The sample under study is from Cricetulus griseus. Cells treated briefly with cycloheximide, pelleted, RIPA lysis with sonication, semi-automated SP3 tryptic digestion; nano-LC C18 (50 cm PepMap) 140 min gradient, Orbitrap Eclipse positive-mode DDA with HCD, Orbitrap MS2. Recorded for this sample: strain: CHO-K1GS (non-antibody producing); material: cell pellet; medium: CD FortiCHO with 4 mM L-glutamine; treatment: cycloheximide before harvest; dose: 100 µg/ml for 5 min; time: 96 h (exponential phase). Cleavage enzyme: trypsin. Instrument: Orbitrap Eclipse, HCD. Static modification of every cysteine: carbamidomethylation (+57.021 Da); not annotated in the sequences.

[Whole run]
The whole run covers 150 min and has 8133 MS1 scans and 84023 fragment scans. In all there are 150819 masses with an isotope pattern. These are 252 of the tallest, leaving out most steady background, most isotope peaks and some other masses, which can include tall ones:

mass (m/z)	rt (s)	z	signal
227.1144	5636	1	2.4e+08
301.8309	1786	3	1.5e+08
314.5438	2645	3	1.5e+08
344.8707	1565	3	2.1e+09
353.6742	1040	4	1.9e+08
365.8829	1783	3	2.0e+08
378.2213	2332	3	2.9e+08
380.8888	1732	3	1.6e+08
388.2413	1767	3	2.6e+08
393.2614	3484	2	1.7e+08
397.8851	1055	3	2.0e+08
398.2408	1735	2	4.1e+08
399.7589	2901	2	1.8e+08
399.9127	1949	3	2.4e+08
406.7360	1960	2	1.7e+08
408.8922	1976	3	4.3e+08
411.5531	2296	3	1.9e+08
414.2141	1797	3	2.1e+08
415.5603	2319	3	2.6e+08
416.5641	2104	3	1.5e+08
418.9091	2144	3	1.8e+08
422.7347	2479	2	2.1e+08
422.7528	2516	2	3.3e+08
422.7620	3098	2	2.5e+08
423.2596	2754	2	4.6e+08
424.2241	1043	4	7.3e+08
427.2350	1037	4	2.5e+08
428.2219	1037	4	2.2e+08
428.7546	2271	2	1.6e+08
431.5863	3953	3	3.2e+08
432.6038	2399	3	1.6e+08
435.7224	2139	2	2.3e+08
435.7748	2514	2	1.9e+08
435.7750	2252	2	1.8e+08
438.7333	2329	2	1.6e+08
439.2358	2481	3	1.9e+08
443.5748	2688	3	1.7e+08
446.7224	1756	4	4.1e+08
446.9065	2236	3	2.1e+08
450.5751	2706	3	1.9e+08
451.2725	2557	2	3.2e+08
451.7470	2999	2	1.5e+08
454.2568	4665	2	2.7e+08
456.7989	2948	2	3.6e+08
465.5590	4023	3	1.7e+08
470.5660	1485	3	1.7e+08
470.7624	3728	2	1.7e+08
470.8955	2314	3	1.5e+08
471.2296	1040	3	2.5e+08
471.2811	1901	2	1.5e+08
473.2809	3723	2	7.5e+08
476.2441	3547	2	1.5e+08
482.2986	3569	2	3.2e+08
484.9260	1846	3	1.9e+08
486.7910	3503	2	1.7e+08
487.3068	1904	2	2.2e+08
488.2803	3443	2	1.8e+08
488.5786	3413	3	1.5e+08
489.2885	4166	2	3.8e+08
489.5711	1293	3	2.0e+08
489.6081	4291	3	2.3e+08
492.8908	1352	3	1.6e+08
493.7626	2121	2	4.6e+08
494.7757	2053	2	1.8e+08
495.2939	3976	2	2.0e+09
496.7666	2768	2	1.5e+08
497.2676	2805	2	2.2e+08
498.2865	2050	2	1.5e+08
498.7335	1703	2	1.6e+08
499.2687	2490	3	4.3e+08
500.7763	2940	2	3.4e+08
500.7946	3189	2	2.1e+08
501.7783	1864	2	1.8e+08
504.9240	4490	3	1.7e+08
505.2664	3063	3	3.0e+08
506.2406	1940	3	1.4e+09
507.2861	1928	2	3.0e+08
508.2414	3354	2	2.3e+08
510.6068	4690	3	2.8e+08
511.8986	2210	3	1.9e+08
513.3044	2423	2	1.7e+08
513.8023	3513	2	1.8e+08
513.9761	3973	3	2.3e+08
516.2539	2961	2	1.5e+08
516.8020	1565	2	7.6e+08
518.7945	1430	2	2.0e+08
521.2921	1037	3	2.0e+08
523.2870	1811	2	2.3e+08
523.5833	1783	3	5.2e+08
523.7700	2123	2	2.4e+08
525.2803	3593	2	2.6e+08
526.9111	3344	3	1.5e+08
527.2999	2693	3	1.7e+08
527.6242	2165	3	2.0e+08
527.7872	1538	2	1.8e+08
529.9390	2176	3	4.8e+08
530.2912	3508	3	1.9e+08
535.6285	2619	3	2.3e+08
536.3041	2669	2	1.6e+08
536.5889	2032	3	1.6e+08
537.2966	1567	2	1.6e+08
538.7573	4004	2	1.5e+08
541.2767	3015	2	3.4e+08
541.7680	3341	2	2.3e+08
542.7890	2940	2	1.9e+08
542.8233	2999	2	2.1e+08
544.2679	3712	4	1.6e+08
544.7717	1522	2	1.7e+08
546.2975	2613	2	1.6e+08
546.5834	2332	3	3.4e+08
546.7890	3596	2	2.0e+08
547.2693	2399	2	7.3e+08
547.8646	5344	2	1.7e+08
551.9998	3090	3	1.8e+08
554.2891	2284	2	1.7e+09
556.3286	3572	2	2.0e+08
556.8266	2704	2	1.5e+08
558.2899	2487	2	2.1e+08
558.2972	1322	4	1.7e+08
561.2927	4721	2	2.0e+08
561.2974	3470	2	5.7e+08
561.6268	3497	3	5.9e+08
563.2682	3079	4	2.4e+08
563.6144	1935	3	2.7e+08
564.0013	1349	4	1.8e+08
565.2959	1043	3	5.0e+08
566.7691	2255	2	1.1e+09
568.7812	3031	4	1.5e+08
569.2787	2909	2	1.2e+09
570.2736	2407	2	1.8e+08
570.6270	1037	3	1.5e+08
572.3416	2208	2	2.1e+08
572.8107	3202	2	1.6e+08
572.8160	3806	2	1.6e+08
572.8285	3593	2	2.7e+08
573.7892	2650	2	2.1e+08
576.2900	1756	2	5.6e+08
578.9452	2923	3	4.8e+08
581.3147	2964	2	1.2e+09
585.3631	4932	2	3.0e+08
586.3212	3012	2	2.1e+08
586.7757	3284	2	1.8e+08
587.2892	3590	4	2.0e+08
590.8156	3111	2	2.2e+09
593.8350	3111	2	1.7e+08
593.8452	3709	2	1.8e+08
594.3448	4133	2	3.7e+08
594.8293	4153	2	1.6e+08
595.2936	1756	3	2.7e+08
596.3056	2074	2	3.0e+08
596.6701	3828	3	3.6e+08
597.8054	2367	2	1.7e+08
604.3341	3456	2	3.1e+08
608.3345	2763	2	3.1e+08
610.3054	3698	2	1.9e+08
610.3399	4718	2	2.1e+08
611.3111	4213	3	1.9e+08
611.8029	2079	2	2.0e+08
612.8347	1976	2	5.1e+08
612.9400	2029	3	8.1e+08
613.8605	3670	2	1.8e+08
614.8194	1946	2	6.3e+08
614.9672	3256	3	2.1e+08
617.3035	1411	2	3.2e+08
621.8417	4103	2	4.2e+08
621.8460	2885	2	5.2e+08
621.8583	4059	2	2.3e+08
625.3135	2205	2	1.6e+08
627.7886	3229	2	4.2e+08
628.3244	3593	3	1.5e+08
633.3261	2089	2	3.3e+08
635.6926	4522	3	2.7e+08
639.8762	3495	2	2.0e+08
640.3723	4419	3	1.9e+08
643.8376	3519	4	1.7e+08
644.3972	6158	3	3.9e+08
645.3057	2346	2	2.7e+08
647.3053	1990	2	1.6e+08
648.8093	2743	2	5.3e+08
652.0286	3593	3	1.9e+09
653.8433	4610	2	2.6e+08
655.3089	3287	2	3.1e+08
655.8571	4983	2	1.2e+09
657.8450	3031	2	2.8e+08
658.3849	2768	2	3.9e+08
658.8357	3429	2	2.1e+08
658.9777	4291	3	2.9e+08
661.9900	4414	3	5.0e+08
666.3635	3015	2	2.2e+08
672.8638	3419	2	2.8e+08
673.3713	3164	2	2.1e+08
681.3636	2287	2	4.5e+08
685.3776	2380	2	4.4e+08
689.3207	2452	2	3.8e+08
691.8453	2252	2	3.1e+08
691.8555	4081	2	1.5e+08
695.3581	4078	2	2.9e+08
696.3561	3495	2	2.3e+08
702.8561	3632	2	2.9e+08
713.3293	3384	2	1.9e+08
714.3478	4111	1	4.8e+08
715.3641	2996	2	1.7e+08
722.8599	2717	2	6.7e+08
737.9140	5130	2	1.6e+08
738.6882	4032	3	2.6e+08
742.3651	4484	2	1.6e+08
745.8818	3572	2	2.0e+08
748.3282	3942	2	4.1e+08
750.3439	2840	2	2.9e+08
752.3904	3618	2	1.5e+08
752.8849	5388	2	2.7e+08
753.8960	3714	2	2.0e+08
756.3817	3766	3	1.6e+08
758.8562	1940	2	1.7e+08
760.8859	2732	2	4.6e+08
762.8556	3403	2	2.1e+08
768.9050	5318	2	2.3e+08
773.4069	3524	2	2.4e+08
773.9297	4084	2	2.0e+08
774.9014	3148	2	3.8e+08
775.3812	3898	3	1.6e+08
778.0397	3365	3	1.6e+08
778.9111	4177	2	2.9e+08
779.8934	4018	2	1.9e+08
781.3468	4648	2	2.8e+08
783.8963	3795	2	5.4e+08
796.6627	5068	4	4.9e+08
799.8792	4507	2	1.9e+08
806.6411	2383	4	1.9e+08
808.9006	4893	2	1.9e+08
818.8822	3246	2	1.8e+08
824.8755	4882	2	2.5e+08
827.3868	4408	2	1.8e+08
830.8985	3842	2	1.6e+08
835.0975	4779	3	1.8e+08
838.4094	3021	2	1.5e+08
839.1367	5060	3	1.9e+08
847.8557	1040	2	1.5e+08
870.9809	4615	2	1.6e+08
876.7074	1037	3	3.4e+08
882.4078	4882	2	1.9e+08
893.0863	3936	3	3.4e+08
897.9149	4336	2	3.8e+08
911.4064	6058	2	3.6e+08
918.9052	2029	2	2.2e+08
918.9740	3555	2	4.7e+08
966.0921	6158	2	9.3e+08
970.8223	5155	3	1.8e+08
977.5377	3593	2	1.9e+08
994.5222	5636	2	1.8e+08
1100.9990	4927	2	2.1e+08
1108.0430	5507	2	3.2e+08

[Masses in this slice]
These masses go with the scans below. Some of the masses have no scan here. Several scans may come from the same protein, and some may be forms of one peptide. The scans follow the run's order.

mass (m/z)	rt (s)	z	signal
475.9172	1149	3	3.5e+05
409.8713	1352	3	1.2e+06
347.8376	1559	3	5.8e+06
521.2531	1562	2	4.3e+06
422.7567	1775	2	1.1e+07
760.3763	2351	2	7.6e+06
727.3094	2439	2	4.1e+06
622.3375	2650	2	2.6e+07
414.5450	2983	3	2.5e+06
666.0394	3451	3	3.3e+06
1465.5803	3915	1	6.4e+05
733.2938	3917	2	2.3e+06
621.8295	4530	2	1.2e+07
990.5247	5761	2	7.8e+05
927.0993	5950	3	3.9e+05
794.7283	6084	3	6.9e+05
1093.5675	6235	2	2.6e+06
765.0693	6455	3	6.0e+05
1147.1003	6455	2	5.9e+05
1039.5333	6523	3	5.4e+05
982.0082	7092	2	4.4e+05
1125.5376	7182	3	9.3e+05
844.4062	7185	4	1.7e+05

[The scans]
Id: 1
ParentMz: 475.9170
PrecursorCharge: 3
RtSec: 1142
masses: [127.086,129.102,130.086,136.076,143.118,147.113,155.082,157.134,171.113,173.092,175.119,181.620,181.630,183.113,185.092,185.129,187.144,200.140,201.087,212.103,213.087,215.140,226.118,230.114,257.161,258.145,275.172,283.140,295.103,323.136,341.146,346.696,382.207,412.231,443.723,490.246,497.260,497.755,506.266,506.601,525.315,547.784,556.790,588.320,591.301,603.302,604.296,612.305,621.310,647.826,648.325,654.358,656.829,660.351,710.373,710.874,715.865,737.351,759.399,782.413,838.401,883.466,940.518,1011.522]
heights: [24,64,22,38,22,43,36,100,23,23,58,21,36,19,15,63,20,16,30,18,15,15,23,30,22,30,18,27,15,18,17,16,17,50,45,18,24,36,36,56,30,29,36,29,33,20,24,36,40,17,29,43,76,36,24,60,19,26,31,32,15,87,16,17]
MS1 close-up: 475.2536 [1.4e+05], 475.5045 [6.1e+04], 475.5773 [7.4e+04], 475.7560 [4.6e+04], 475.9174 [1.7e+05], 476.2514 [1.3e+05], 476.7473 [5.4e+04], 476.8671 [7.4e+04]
Best candidate: LAETQTQELHQK
P(correct): 0.99
Matched peaks:
ion	m/z
y1-H2O	129.102
y1-NH3	130.086
y1	147.113
a2	157.134
internal AE-CO	173.092
b2	185.129
internal AE	201.087
internal TQ-H2O	212.103
internal TQ	230.114
y2-H2O	257.161
y2-NH3	258.145
y2	275.172
y3	412.231
y8-H2O^2	497.260
y8-NH3^2	497.755
y8^2	506.266
y4	525.315
y9-H2O^2	547.784
y9^2	556.790
y10-H2O^2	612.305
y10^2	621.310
y11-H2O^2	647.826
y5	654.358
y11^2	656.829
y6	782.413
y7	883.466
y8	1011.522

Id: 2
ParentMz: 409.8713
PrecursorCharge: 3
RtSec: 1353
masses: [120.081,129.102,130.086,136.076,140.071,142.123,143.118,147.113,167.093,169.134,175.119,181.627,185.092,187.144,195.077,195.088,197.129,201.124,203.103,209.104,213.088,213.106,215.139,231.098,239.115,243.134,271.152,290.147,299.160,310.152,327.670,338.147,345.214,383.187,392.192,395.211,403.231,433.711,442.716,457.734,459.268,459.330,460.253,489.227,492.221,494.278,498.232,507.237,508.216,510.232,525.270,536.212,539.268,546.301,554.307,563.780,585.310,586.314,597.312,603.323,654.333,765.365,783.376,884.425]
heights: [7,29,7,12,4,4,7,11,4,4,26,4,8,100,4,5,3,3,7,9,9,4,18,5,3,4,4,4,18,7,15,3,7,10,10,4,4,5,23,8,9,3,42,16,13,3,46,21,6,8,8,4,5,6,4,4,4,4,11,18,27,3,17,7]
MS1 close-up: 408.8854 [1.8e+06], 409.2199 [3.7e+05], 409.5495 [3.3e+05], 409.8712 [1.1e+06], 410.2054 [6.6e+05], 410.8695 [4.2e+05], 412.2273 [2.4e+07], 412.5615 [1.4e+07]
Best candidate: TLETEGHGLDR
P(correct): 0.99
Matched peaks:
ion	m/z
internal GH-CO	167.093
y1	175.119
a2	187.144
internal GH	195.088
b2-H2O	197.129
internal ET-CO	203.103
internal ET-H2O	213.088
b2	215.139
internal ET	231.098
internal LE	243.134
y2	290.147
y5^2	299.160
y6^2	327.670
y7-H2O^2	383.187
y7^2	392.192
y3	403.231
y8-H2O^2	433.711
y8^2	442.716
y4	460.253
y9-H2O^2	498.232
y9^2	507.237
y10^2	563.780
y5	597.312
y6	654.333
y7-H2O	765.365
y7	783.376
y8	884.425

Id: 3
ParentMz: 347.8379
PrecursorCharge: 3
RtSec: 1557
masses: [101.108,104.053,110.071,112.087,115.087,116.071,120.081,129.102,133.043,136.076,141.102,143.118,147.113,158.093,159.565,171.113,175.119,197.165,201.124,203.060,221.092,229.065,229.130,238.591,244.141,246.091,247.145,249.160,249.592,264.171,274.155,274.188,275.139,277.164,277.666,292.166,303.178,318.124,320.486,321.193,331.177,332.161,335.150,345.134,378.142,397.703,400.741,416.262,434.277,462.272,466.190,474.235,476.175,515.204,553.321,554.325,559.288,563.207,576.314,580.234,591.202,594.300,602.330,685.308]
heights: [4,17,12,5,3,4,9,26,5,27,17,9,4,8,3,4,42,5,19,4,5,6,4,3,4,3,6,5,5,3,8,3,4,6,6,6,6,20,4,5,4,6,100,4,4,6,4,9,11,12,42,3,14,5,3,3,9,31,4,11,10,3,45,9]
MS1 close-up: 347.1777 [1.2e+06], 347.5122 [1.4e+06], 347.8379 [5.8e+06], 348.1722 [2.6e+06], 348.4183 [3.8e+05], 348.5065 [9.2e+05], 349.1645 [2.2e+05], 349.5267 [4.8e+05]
Best candidate: KYGLNMCR
P(correct): 0.99
Matched peaks:
ion	m/z
a1	101.108
imm M	104.053
imm R-NH3	112.087
imm C(cam)	133.043
imm Y	136.076
internal GL-CO	143.118
y1-NH3	158.093
y2-NH3^2	159.565
internal GL	171.113
y1	175.119
internal YG	221.092
internal NM	246.091
a2	264.171
b2-H2O	274.155
b2-NH3	275.139
b2	292.166
y2-NH3	318.124
a3	321.193
b3-H2O	331.177
b3-NH3	332.161
y2	335.150
a4	434.277
b4	462.272
y3	466.190
b5-NH3	559.288
y4-NH3	563.207
b5	576.314
y4	580.234

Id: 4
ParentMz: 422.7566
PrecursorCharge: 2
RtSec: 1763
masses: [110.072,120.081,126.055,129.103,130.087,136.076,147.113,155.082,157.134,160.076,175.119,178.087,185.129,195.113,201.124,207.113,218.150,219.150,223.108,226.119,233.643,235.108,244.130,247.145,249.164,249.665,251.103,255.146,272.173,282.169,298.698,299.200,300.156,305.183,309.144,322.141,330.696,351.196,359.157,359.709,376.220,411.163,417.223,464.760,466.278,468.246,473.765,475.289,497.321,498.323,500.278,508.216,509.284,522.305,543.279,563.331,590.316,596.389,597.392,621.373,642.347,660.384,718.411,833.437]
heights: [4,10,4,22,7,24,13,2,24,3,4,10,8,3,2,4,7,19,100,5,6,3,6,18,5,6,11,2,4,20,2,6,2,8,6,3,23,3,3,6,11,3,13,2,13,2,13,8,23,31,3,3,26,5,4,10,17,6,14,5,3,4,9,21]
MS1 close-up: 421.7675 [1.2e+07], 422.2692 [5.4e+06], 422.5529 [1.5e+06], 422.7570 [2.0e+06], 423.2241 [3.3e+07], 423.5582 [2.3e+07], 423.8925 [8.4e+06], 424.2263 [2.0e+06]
Best candidate: LAPPPPPR
P(correct): 0.98
Matched peaks:
ion	m/z
a2	157.134
y1	175.119
b2	185.129
y4^2	233.643
y2-NH3	255.146
y2	272.173
y5^2	282.169
y6^2	330.696
y4	466.278
y5	563.331
y6	660.384
Apparently also in the isolation window: SYALDKDVASAK (3+, m/z 423.22): y1 147.113, y2 218.150, b2 251.103, y3 305.183, b3 322.141, y4 376.220, y5 475.289, y6 590.316, y7 718.411, y8 833.437

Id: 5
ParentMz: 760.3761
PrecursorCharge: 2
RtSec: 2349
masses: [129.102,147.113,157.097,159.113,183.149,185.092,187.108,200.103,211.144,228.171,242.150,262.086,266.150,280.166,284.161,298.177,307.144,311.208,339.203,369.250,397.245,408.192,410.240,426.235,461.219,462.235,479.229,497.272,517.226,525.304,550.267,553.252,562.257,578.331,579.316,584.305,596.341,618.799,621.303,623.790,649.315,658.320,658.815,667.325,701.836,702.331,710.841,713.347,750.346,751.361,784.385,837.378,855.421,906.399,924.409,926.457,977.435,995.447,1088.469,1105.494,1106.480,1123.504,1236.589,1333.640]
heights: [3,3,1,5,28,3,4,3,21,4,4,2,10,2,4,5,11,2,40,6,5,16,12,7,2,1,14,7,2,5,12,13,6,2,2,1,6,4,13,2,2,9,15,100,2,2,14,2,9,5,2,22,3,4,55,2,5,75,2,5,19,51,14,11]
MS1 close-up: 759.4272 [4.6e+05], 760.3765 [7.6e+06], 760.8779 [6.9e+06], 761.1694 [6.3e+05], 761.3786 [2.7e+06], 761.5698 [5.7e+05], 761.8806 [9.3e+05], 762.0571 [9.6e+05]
Best candidate: VSPLQASSEAAATCK
P(correct): 0.99
Matched peaks:
ion	m/z
y1-H2O	129.102
y1	147.113
internal SP-CO	157.097
a2	159.113
internal PL-CO	183.149
internal SP	185.092
b2	187.108
internal QA	200.103
internal PL	211.144
internal LQ	242.150
internal TC	262.086
b3-H2O	266.150
internal SPL-H2O	280.166
b3	284.161
internal SPL	298.177
y2	307.144
internal PLQ	339.203
a4	369.250
b4	397.245
y3	408.192
internal PLQA	410.240
internal SPLQ	426.235
y4-H2O	461.219
y4	479.229
internal PLQAS	497.272
b5	525.304
y5	550.267
y11-H2O^2	553.252
y11^2	562.257
b6-H2O	578.331
b6-NH3	579.316
internal PLQASS	584.305
b6	596.341
y12^2	618.799
y6	621.303
y13-H2O^2	658.320
y13-NH3^2	658.815
y13^2	667.325
y14-H2O^2	701.836
y14-NH3^2	702.331
y14^2	710.841
y7	750.346
y8	837.378
y9-H2O	906.399
y9	924.409
y10-H2O	977.435
y10	995.447
y11-H2O	1105.494
y11-NH3	1106.480
y11	1123.504
y12	1236.589
y13	1333.640

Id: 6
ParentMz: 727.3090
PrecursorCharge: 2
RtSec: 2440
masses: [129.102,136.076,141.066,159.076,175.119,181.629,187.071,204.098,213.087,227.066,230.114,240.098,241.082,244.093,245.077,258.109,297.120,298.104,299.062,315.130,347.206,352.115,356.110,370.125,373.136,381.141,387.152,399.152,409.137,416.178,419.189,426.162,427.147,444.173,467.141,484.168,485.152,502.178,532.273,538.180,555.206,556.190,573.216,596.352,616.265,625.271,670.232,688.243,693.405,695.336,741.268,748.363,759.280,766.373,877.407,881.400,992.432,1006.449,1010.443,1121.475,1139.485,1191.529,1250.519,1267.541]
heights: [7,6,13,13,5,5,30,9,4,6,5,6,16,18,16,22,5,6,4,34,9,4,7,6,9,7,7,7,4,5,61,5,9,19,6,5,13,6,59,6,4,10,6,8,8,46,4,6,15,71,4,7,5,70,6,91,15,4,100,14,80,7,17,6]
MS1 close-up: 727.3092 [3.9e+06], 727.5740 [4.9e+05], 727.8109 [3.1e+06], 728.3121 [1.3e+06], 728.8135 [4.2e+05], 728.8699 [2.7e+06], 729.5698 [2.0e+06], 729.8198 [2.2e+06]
Best candidate: ADQEEDAYLRED
P(correct): 0.99
Matched peaks:
ion	m/z
imm Y	136.076
a2	159.076
b2	187.071
internal QE-CO	230.114
internal QE-H2O	240.098
internal DQ	244.093
y2-H2O	245.077
internal QE	258.109
b3-H2O	297.120
b3-NH3	298.104
b3	315.130
internal DQE	373.136
internal QEE	387.152
a4	416.178
y3	419.189
b4-H2O	426.162
b4-NH3	427.147
b4	444.173
internal DQEE	502.178
y4	532.273
b5-H2O	555.206
b5-NH3	556.190
b5	573.216
y10-H2O^2	625.271
b6-H2O	670.232
b6	688.243
y5	695.336
b7-H2O	741.268
y6-H2O	748.363
b7	759.280
y6	766.373
y7	881.400
y8-H2O	992.432
y8	1010.443
y9-H2O	1121.475
y9	1139.485
b10	1191.529
y10-NH3	1250.519
y10	1267.541

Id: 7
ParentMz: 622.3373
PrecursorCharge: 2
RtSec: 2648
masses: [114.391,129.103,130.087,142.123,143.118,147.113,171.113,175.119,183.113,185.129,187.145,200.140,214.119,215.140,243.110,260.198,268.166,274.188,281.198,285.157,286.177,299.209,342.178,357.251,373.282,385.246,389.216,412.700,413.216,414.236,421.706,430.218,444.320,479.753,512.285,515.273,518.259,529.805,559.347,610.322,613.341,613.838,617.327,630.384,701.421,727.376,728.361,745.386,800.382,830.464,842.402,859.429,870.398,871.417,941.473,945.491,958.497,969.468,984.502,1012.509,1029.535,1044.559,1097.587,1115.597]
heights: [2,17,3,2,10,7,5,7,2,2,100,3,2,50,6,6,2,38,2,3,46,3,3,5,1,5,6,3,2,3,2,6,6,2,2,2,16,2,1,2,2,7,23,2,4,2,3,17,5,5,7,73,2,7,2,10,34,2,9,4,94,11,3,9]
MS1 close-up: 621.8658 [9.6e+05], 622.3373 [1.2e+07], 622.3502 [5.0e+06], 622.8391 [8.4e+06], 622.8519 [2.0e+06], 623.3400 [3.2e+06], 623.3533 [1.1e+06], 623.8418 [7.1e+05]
Best candidate: TIAVNQVEDVR
P(correct): 0.99
Matched peaks:
ion	m/z
internal AV-CO	143.118
internal AV	171.113
y1	175.119
internal IA	185.129
a2	187.145
internal VN	214.119
b2	215.140
internal NQ	243.110
b3-H2O	268.166
y2	274.188
internal AVN	285.157
b3	286.177
internal VNQ	342.178
a4	357.251
b4	385.246
y3	389.216
internal AVNQ	413.216
y7-NH3^2	421.706
y7^2	430.218
y8^2	479.753
y9^2	515.273
y4	518.259
b6-NH3	610.322
y5	617.327
y6-H2O	727.376
y6-NH3	728.361
y6	745.386
y7-NH3	842.402
y7	859.429
y8-NH3	941.473
y8	958.497
y9-NH3	1012.509
y9	1029.535
Apparently also in the isolation window: KAVDEAADALLK (2+, m/z 622.35): y1 147.113, b2 200.140, y2 260.198, b3 299.209, y3 373.282, b4 414.236, y4 444.320, y5 559.347, y6 630.384, y7 701.421, b8 800.382, y8 830.464, b9 871.417, y9 945.491, b10 984.502, y10 1044.559, b11 1097.587, y11 1115.597

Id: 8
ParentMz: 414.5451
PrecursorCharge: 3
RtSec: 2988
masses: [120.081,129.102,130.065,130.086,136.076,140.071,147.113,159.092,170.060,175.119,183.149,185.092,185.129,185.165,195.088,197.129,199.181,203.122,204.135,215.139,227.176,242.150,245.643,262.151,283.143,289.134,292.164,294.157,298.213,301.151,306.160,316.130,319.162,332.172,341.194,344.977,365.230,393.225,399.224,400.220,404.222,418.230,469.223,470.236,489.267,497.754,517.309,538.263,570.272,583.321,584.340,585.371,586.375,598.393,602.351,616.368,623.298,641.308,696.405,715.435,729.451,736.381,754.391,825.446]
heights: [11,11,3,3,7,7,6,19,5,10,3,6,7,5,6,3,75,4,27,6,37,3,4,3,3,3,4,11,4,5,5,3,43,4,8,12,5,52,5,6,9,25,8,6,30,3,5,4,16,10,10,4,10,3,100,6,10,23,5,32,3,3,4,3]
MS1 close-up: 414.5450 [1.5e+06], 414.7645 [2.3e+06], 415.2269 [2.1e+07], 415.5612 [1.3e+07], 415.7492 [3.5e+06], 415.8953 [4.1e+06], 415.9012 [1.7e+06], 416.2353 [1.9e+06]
Best candidate: ETWEILEHGK
P(correct): 0.90
Matched peaks:
ion	m/z
y1-H2O	129.102
y1-NH3	130.086
y1	147.113
imm W	159.092
y2	204.135
y5^2	292.164
y3	341.194
y7-H2O^2	404.222
y4	470.236
y8-NH3^2	497.754
y5	583.321
y6	696.405
y7	825.446
Apparently also in the isolation window: HGVVPLATYMR (3+, m/z 415.23): y1 175.119, b2 195.088, b3 294.157, y2 306.160, b4 393.225, y3 469.223, y4 570.272, y5 641.308, y6 754.391

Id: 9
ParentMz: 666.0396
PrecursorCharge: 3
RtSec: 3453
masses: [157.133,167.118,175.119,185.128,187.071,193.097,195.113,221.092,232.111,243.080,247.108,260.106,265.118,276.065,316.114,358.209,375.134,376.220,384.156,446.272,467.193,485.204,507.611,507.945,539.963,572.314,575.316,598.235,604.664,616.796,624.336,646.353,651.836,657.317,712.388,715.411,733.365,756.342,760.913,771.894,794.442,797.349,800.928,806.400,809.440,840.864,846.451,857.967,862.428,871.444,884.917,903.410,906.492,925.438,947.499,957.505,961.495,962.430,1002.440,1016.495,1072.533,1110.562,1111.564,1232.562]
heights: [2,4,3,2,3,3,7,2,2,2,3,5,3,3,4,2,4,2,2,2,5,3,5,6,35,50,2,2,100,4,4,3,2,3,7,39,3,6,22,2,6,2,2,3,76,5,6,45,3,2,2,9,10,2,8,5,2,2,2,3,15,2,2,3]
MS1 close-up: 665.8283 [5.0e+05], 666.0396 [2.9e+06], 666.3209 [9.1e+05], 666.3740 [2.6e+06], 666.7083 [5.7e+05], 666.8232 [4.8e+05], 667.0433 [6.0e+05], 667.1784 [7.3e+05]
Relative to scan 4, the neutral mass is about 1151.60 Da heavier. Shared peaks include scan 4's b2 and y1. Moved by the same mass, divided by the ion's charge: scan 4's y4^2 to 809.440 (y15^2 here), y5^2 to 857.967 (y16^2 here), y6^2 to 906.492 (y17^2 here).
Best candidate: LAPPPPPRAPEQVAEIASR
P(correct): 0.99
Matched peaks:
ion	m/z
a2	157.133
b2-H2O	167.118
y1	175.119
b2	185.128
y4	446.272
y16^3	572.314
y5	575.316
y17^3	604.664
y6	646.353
y13^2	712.388
y14^2	760.913
y15-NH3^2	800.928
y15^2	809.440
y16^2	857.967
y17^2	906.492
Apparently also in the isolation window: VCDYGLTFTQK (2+, m/z 666.32): b2 260.106, b3 375.134, y3 376.220, y5 624.336, y7 794.442, y8 957.505, y9 1072.533, y10 1232.562

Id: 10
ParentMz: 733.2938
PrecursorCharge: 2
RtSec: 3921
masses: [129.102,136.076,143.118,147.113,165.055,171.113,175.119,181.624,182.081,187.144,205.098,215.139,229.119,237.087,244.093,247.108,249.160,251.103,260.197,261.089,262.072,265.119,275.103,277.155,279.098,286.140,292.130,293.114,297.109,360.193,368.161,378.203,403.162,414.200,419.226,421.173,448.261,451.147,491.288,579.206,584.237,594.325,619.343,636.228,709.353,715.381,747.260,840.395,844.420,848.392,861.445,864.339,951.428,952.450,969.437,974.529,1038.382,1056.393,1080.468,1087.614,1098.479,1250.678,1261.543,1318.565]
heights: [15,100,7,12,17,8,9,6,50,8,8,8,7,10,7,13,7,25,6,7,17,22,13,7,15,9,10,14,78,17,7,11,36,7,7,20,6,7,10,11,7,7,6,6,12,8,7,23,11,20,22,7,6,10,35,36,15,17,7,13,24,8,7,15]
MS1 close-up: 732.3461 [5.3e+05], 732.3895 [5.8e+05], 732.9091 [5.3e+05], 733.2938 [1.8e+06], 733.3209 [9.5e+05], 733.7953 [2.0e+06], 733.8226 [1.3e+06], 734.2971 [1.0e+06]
Best candidate: EYQYGDDQGIDY
P(correct): 0.99
Matched peaks:
ion	m/z
imm Y	136.076
internal GI-CO	143.118
internal GI	171.113
y1	182.081
internal ID	229.119
internal DQ	244.093
a2	265.119
b2-H2O	275.103
y2-H2O	279.098
internal GID	286.140
internal YQ	292.130
b2	293.114
y2	297.109
b3-H2O	403.162
internal DQGI	414.200
b3	421.173
internal YGDD	451.147
b4	584.237
y8-H2O	864.339
b9-H2O	1038.382
b9	1056.393
Apparently also in the isolation window: FGYEEMDNGYLK (2+, m/z 733.32): y1 147.113, b2 205.098, y2 260.197, b3 368.161, y5 594.325, y6 709.353, y7 840.395, y8 969.437, y9 1098.479, y10 1261.543, y11 1318.565

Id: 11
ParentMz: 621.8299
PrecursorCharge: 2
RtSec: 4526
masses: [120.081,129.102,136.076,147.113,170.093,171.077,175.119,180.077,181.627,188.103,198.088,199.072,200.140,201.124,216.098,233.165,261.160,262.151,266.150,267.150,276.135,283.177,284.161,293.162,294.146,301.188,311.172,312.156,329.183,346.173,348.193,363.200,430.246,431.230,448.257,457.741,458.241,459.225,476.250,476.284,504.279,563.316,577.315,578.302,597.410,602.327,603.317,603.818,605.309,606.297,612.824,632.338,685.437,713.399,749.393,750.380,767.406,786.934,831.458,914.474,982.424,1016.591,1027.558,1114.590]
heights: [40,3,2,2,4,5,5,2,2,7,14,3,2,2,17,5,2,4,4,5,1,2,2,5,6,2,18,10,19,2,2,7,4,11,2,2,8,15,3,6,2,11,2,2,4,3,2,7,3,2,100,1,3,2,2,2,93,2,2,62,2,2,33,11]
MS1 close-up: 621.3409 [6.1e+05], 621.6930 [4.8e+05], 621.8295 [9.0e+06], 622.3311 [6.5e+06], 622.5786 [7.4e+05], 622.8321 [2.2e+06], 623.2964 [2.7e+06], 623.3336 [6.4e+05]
Best candidate: QSLFFGSLTSR
P(correct): 0.99
Matched peaks:
ion	m/z
imm F	120.081
y1	175.119
a2	188.103
b2-H2O	198.088
b2-NH3	199.072
internal SL	201.124
b2	216.098
internal LF-CO	233.165
internal LF	261.160
y2	262.151
a3	301.188
b3-H2O	311.172
b3-NH3	312.156
b3	329.183
y3-NH3	346.173
internal SLF	348.193
y3	363.200
a4	448.257
y8^2	457.741
b4-H2O	458.241
b4-NH3	459.225
b4	476.250
y4	476.284
y5	563.316
y6-H2O	602.327
b5-H2O	605.309
b5-NH3	606.297
parent-H2O^2	612.824
y7-H2O	749.393
y7-NH3	750.380
y7	767.406
y8	914.474
y9	1027.558
y10	1114.590

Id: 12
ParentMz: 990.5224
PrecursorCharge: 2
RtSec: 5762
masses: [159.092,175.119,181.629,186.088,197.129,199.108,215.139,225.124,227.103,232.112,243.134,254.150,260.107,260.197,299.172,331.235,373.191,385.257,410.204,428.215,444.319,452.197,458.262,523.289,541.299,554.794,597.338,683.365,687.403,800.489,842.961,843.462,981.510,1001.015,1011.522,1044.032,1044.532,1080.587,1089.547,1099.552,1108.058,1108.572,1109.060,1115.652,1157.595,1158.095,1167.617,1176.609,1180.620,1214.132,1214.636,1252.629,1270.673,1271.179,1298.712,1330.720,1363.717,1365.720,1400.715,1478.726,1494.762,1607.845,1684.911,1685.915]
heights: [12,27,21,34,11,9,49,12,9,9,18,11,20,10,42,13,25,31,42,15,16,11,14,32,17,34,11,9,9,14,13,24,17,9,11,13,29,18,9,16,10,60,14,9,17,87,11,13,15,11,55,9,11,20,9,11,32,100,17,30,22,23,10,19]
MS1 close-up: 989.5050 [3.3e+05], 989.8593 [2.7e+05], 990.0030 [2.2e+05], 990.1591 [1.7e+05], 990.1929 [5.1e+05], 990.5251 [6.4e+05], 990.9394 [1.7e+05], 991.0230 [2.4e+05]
Best candidate: QMIIEPTSPCLLPDPLR
P(correct): 0.98
Matched peaks:
ion	m/z
y1	175.119
a2	232.112
b2	260.107
b3	373.191
y3	385.257
y5	597.338
y12^2	683.365
parent-H2O^2	981.510
y9	1080.587
y10	1167.617
y12	1365.720
y13	1494.762
y14	1607.845

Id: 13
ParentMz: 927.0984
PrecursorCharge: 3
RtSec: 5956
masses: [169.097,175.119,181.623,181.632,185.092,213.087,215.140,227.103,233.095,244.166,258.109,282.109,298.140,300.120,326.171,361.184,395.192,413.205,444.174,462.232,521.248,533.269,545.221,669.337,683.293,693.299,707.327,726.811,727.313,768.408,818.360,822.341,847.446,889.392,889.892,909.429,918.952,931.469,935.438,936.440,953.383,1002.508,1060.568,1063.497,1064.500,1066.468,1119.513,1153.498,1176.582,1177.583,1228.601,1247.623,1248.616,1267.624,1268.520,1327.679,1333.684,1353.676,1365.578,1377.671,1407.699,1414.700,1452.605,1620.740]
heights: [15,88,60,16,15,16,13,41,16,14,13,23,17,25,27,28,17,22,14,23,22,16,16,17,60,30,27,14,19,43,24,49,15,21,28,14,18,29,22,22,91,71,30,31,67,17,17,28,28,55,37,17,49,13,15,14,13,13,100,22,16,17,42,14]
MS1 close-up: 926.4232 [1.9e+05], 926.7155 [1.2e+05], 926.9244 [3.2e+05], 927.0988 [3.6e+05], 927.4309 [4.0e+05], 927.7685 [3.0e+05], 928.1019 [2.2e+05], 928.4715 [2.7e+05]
Best candidate: LGPCLQVYAPEVSPDSIMECATGER
P(correct): 0.99
Matched peaks:
ion	m/z
internal AP	169.097
y1	175.119
internal SP	185.092
internal PD	213.087
internal PE	227.103
internal SPD-H2O	282.109
internal APE	298.140
internal SPD	300.120
internal PEV	326.171
y3	361.184
internal PEVS	413.205
y4	462.232
y5	533.269
b6	669.337
y12^2	683.293
y6	693.299
y13^2	726.811
y13^2 13C	727.313
b7	768.408
y7	822.341
y16^2	889.392
y16^2 13C	889.892
b8	931.469
y8	953.383
b9	1002.508
y9	1066.468
y10	1153.498
b11	1228.601
y11	1268.520
b12	1327.679
y12	1365.578
b13	1414.700
y13	1452.605

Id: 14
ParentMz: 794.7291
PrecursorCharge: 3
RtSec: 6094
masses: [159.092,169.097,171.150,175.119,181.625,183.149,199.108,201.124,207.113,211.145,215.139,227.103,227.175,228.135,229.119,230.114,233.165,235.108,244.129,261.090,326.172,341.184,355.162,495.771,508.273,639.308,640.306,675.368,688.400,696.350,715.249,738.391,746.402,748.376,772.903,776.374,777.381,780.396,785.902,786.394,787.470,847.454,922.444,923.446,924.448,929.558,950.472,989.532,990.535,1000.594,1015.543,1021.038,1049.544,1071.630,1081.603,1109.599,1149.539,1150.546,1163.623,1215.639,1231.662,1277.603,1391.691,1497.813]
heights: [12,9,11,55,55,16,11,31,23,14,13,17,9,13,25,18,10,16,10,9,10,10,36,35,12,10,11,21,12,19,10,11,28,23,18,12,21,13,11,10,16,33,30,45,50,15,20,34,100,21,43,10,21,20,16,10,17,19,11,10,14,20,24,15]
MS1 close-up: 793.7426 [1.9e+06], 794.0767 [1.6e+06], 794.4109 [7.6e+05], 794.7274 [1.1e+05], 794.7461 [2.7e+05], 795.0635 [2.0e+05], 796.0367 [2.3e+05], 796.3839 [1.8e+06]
Best candidate: AYTSPLIDMFNNPATAAQSLEK
P(correct): 0.60
Matched peaks:
ion	m/z
a2	207.113
b2	235.108
y10^2	508.273
y6	675.368
b7	746.402
y8	847.454
y17-NH3^2	923.446
y10	1015.543

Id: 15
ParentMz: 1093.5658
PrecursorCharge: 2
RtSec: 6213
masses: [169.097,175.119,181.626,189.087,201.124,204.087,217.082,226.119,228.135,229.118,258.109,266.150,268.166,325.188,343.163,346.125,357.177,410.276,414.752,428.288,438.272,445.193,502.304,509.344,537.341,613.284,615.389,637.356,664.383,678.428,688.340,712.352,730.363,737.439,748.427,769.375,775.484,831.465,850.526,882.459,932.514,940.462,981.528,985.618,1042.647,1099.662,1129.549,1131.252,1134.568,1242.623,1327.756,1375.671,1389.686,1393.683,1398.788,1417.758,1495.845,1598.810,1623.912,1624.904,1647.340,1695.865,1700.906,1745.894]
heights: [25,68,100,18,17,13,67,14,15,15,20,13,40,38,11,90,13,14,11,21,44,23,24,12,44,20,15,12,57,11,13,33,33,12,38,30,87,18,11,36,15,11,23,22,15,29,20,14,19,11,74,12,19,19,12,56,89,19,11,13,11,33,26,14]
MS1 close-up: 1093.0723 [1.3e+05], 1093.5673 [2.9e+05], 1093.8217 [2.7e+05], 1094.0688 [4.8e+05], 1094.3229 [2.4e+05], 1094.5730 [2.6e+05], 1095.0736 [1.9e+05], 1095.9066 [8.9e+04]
Best candidate: DLQEPSVPDSDVSIYLPALK
P(correct): 0.90
Matched peaks:
ion	m/z
a2	201.124
b2	229.118
b3	357.177
y4-H2O	410.276
y4	428.288
b7	769.375
y9-H2O	985.618
y13	1417.758
y16	1700.906
Apparently also in the isolation window: NLDVGANIFIGNLDPEIDEK (2+, m/z 1093.56): b2 228.135, b3 343.163, y6 730.363, y11 1242.623, y12 1389.686

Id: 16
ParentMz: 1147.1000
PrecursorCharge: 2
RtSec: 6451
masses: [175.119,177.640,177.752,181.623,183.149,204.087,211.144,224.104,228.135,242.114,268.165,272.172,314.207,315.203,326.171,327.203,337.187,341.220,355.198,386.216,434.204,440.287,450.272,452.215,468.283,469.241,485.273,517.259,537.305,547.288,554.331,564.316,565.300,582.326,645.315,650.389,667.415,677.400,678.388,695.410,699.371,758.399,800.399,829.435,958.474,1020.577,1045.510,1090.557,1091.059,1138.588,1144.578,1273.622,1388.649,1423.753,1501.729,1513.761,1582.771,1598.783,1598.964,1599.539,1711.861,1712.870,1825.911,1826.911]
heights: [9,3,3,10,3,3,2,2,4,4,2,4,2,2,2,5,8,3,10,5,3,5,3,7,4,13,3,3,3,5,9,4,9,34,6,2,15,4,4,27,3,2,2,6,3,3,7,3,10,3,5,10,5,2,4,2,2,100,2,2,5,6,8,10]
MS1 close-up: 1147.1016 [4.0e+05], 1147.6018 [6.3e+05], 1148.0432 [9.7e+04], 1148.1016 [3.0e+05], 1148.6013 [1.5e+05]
Best candidate: IPGSINIPLDEVSEALQMNPR
P(correct): 0.99
Matched peaks:
ion	m/z
y1	175.119
a2	183.149
b2	211.144
internal PGS-H2O	224.104
internal IN	228.135
internal PGS	242.114
b3	268.165
y2	272.172
internal PLD	326.171
a4	327.203
b4-H2O	337.187
internal INI	341.220
b4	355.198
y3	386.216
a5	440.287
b5-H2O	450.272
b5	468.283
internal PGSIN	469.241
y4	517.259
a6	554.331
b6-H2O	564.316
b6-NH3	565.300
b6	582.326
y5	645.315
a7	667.415
b7-H2O	677.400
b7-NH3	678.388
b7	695.410
y6	758.399
y7	829.435
y8	958.474
b10	1020.577
y9	1045.510
y20^2	1090.557
parent-NH3^2	1138.588
y10	1144.578
y11	1273.622
y12	1388.649
y13	1501.729
y14	1598.783
y15	1711.861
y15 13C	1712.870
y16	1825.911
y16 13C	1826.911

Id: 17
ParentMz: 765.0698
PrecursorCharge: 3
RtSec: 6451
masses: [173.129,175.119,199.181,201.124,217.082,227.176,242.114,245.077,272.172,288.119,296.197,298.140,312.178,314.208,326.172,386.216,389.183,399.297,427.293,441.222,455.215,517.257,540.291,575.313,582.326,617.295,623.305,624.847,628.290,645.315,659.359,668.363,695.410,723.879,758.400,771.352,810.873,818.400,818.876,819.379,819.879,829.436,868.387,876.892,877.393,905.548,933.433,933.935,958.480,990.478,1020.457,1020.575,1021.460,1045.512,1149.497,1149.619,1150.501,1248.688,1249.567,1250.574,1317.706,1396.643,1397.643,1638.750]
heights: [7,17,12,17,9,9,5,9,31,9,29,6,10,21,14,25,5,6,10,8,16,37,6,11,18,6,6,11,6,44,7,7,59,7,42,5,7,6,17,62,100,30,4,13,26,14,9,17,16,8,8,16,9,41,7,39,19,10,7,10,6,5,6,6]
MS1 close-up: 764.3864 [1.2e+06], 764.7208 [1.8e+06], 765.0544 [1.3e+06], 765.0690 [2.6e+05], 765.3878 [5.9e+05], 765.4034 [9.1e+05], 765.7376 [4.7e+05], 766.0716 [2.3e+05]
Same neutral mass as scan 16, at another charge and at about the same time. Shared peaks include scan 16's y2, y3, y4, y5, y6, y7, y8 and y9.
Best candidate: IPGSINIPLDEVSEALQMNPR
P(correct): 0.99
Matched peaks:
ion	m/z
y1	175.119
internal SE	217.082
internal PGS	242.114
internal DE	245.077
y2	272.172
internal SEA	288.119
internal PLD	326.172
y3	386.216
internal PLDE	455.215
y4	517.257
b6	582.326
y5-NH3	628.290
y5	645.315
b7	695.410
y6	758.400
y7	829.436
b9	905.548
y8	958.480
b10	1020.575
y9	1045.512
b11	1149.619
b12	1248.688
b13-H2O	1317.706
Apparently also in the isolation window: ISLLLDPGSFVESDMFVEHR (3+, m/z 764.39): b2 201.124, y2 312.178, b3 314.208, b4 427.293, y3 441.222, y4 540.291, y6 818.400, y7 933.433, y8 1020.457, y9 1149.497

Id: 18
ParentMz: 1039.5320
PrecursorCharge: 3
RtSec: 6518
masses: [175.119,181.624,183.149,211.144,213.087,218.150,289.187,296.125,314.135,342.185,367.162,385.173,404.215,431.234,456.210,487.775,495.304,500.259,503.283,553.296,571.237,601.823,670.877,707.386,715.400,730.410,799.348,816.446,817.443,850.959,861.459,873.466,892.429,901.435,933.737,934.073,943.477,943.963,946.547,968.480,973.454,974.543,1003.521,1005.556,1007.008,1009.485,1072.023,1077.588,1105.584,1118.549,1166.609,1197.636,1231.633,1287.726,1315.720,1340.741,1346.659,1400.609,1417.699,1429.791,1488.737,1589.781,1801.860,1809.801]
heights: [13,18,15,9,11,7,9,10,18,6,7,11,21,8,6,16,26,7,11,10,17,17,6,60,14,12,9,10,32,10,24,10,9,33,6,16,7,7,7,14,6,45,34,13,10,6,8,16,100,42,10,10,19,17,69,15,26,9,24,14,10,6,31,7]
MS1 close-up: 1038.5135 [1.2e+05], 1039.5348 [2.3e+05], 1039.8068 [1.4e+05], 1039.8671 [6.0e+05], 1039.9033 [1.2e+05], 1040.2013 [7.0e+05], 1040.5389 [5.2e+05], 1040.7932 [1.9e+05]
Best candidate: RQPIPDPGLMPLPDTAADLDWSNLVDAAK
P(correct): 0.99
Matched peaks:
ion	m/z
internal PI-CO	183.149
internal PI	211.144
internal PD	213.087
y2	218.150
y3	289.187
internal PDT-H2O	296.125
internal PDT	314.135
internal LMP	342.185
internal PDPG	367.162
internal PDTA	385.173
y4	404.215
b8^2	431.234
internal PDTAA	456.210
b9^2	487.775
b4	495.304
y5	503.283
b10^2	553.296
internal PDTAAD	571.237
b11^2	601.823
b6	707.386
y7	730.410
y8	817.443
b8	861.459
y17-H2O^2	892.429
y17^2	901.435
b18^2	943.477
a9	946.547
b9	974.543
y9	1003.521
y20^2	1072.023
a10	1077.588
b10	1105.584
y10	1118.549
y11	1231.633
a12	1287.726
b12	1315.720
y12	1346.659
y13	1417.699
y14	1488.737
y15	1589.781
y17	1801.860

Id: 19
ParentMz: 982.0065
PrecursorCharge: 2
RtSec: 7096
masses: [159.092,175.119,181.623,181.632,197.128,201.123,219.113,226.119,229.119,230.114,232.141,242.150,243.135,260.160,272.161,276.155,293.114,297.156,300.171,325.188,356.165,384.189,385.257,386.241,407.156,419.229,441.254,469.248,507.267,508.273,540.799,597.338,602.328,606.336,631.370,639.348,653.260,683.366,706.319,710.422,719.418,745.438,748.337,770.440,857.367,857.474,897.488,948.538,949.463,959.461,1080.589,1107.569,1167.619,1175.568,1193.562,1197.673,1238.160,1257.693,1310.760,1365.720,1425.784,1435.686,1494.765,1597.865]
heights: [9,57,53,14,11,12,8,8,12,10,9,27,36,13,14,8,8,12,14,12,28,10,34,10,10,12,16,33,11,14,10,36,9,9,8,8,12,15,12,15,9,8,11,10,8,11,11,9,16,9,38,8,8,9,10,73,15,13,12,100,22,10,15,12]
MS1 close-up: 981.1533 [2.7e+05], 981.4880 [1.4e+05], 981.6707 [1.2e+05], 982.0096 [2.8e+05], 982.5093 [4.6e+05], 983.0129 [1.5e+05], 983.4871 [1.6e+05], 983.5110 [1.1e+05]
Compared with scan 12, the neutral mass is about 17.03 Da lighter. Recurring here: scan 12's y1, y3, y5, y9, y10, y12, y12^2 and y13. Moved by the same mass: scan 12's b3 to 356.165.
Best candidate: [Gln->pyro-Glu]-QMIIEPTSPCLLPDPLR
P(correct): 0.99
Matched peaks:
ion	m/z
y1	175.119
b3	356.165
y3	385.257
a4	441.254
b4	469.248
y9^2	540.799
y5	597.338
y12^2	683.366
y6	710.422
y9	1080.589
y10	1167.619
y12	1365.720
y13	1494.765

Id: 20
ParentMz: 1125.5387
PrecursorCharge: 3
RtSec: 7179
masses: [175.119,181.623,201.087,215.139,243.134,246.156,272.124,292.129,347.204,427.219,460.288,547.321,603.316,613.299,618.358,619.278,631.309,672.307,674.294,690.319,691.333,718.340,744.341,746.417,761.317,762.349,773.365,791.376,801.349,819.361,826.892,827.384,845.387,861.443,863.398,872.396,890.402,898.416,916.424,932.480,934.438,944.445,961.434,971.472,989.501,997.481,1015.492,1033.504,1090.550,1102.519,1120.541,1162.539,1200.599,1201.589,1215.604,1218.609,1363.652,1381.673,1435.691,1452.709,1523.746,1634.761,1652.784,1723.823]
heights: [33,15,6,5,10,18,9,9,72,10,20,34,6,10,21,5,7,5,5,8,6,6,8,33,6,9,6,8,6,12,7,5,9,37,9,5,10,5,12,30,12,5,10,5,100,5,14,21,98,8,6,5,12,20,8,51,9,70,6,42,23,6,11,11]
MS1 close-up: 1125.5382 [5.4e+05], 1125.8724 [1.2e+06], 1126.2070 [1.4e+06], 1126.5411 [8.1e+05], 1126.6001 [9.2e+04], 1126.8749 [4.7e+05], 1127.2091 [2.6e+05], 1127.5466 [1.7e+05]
Best candidate: LETTWMTAVSLSEMAAEAAYQTGADQASITAR
P(correct): 0.99
Matched peaks:
ion	m/z
y1	175.119
internal AE	201.087
a2	215.139
b2	243.134
y2	246.156
internal AAE	272.124
internal YQ	292.129
y3	347.204
b4-H2O	427.219
y4	460.288
y5	547.321
a5	603.316
b5-H2O	613.299
y6	618.358
b5	631.309
y13^2	691.333
y14-NH3^2	718.340
b6-H2O	744.341
y7	746.417
b6	762.349
y16^2	826.892
b7-H2O	845.387
y8	861.443
b7	863.398
b8-H2O	916.424
y9	932.480
b8	934.438
y10	989.501
b9-H2O	1015.492
b9	1033.504
y11	1090.550
b10-H2O	1102.519
b10	1120.541
y23-H2O^2	1162.539
y12-H2O	1200.599
y12-NH3	1201.589
b11-H2O	1215.604
y12	1218.609
y13-H2O	1363.652
y13	1381.673
y14-NH3	1435.691
y14	1452.709
y15	1523.746
y16	1652.784
y17	1723.823

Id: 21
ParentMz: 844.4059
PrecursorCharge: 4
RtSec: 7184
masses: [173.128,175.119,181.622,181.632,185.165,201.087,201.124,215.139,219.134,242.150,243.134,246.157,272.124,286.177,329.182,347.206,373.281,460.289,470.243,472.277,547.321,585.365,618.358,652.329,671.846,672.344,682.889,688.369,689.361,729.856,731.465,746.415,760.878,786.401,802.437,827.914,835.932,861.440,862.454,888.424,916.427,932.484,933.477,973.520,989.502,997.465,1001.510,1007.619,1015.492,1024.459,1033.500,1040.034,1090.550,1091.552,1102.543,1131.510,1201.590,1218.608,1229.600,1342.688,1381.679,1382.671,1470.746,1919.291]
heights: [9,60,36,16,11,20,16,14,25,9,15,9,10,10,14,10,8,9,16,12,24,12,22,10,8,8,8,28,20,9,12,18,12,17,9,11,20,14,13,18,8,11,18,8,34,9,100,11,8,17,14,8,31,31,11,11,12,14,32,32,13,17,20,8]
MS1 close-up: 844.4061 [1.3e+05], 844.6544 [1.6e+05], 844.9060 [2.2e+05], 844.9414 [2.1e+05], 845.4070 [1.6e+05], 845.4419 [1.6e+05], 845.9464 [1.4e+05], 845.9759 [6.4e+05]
The same neutral mass as scan 20, at another charge and at about the same time. Recurring here: that scan's y6, y7, y8, y9, y10, y11, y12 and y13.
Best candidate: LETTWMTAVSLSEMAAEAAYQTGADQASITAR
P(correct): 0.90
Matched peaks:
ion	m/z
y1	175.119
a2	215.139
b2	243.134
y2	246.157
internal AAE	272.124
internal ITA	286.177
y3	347.206
y4	460.289
y5	547.321
y6	618.358
y7	746.415
y8	861.440
b8-H2O	916.427
y9	932.484
y10	989.502
b9-H2O	1015.492
b9	1033.500
y11	1090.550
y11 13C	1091.552
y12-NH3	1201.590
y12	1218.608
y13	1381.679
y13 13C	1382.671

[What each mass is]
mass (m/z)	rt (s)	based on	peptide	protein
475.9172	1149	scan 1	LAETQTQELHQK	Diablo IAP-binding mitochondrial protein (A0A061IA34)
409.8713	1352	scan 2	TLETEGHGLDR	Sipa1l1
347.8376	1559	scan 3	KYGLNMCR	Small ribosomal subunit protein uS14 (A0A9J7GQB5)
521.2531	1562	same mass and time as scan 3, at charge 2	KYGLNMCR	Small ribosomal subunit protein uS14 (A0A9J7GQB5)
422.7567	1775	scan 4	LAPPPPPR	Timm50
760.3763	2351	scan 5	VSPLQASSEAAATCK	Gamma-interferon-inducible lysosomal thiol reductase (G3H4A9)
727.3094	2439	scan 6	ADQEEDAYLRED	Diablo IAP-binding mitochondrial protein (A0A061IA34)
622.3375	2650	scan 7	TIAVNQVEDVR	Timm50
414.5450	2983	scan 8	ETWEILEHGK	Tstd3
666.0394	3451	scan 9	LAPPPPPRAPEQVAEIASR	Timm50
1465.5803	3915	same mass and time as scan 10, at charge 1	EYQYGDDQGIDY	Cnn3
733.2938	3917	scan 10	EYQYGDDQGIDY	Cnn3
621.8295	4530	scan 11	QSLFFGSLTSR	Timm50
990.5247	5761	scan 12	QMIIEPTSPCLLPDPLR	Timm50
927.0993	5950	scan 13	LGPCLQVYAPEVSPDSIMECATGER	Gamma-interferon-inducible lysosomal thiol reductase (G3H4A9)
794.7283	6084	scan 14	AYTSPLIDMFNNPATAAQSLEK (uncertain)	BAR/IMD domain-containing adapter protein 2-like 1 (A0A061I0V1), if the peptide is right
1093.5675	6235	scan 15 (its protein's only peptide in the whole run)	DLQEPSVPDSDVSIYLPALK	Checkpoint protein HUS1 (A0A061IM29) (rests on one peptide)
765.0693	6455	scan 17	IPGSINIPLDEVSEALQMNPR	Tstd3
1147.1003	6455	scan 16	IPGSINIPLDEVSEALQMNPR	Tstd3
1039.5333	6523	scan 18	RQPIPDPGLMPLPDTAADLDWSNLVDAAK	Sipa1l1
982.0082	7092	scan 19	[Gln->pyro-Glu]-QMIIEPTSPCLLPDPLR	Timm50
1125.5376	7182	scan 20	LETTWMTAVSLSEMAAEAAYQTGADQASITAR	Diablo IAP-binding mitochondrial protein (A0A061IA34)
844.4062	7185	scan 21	LETTWMTAVSLSEMAAEAAYQTGADQASITAR	Diablo IAP-binding mitochondrial protein (A0A061IA34)

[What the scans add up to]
- Scans 1, 6, 20 and 21: 3 peptides of Diablo IAP-binding mitochondrial protein (H671_4g12199, A0A061IA34). These scans cover residues 178-209, 233-244 and 253-264 of its 264 residues.
- Scans 2 and 18: 2 peptides of Signal-induced proliferation-associated 1-like protein 1 (Sipa1l1, G3HTN5). These scans cover residues 1355-1365 and 1638-1666 of its 1783 residues.
- Scans 4, 7, 9, 11, 12 and 19: 5 peptides of Mitochondrial import inner membrane translocase subunit TIM50 (Timm50, A0A9J7GGM2). These scans cover residues 107-125, 206-222, 367-377 and 417-427 of its 435 residues.
- Scans 5 and 13: 2 peptides of Gamma-interferon-inducible lysosomal thiol reductase (I79_005109, G3H4A9). These scans cover residues 26-40 and 181-205 of its 471 residues.
- Scans 8, 16 and 17: 2 peptides of Sulfurtransferase (Tstd3, A0A8C2MQ96). These scans cover residues 64-94 of its 158 residues.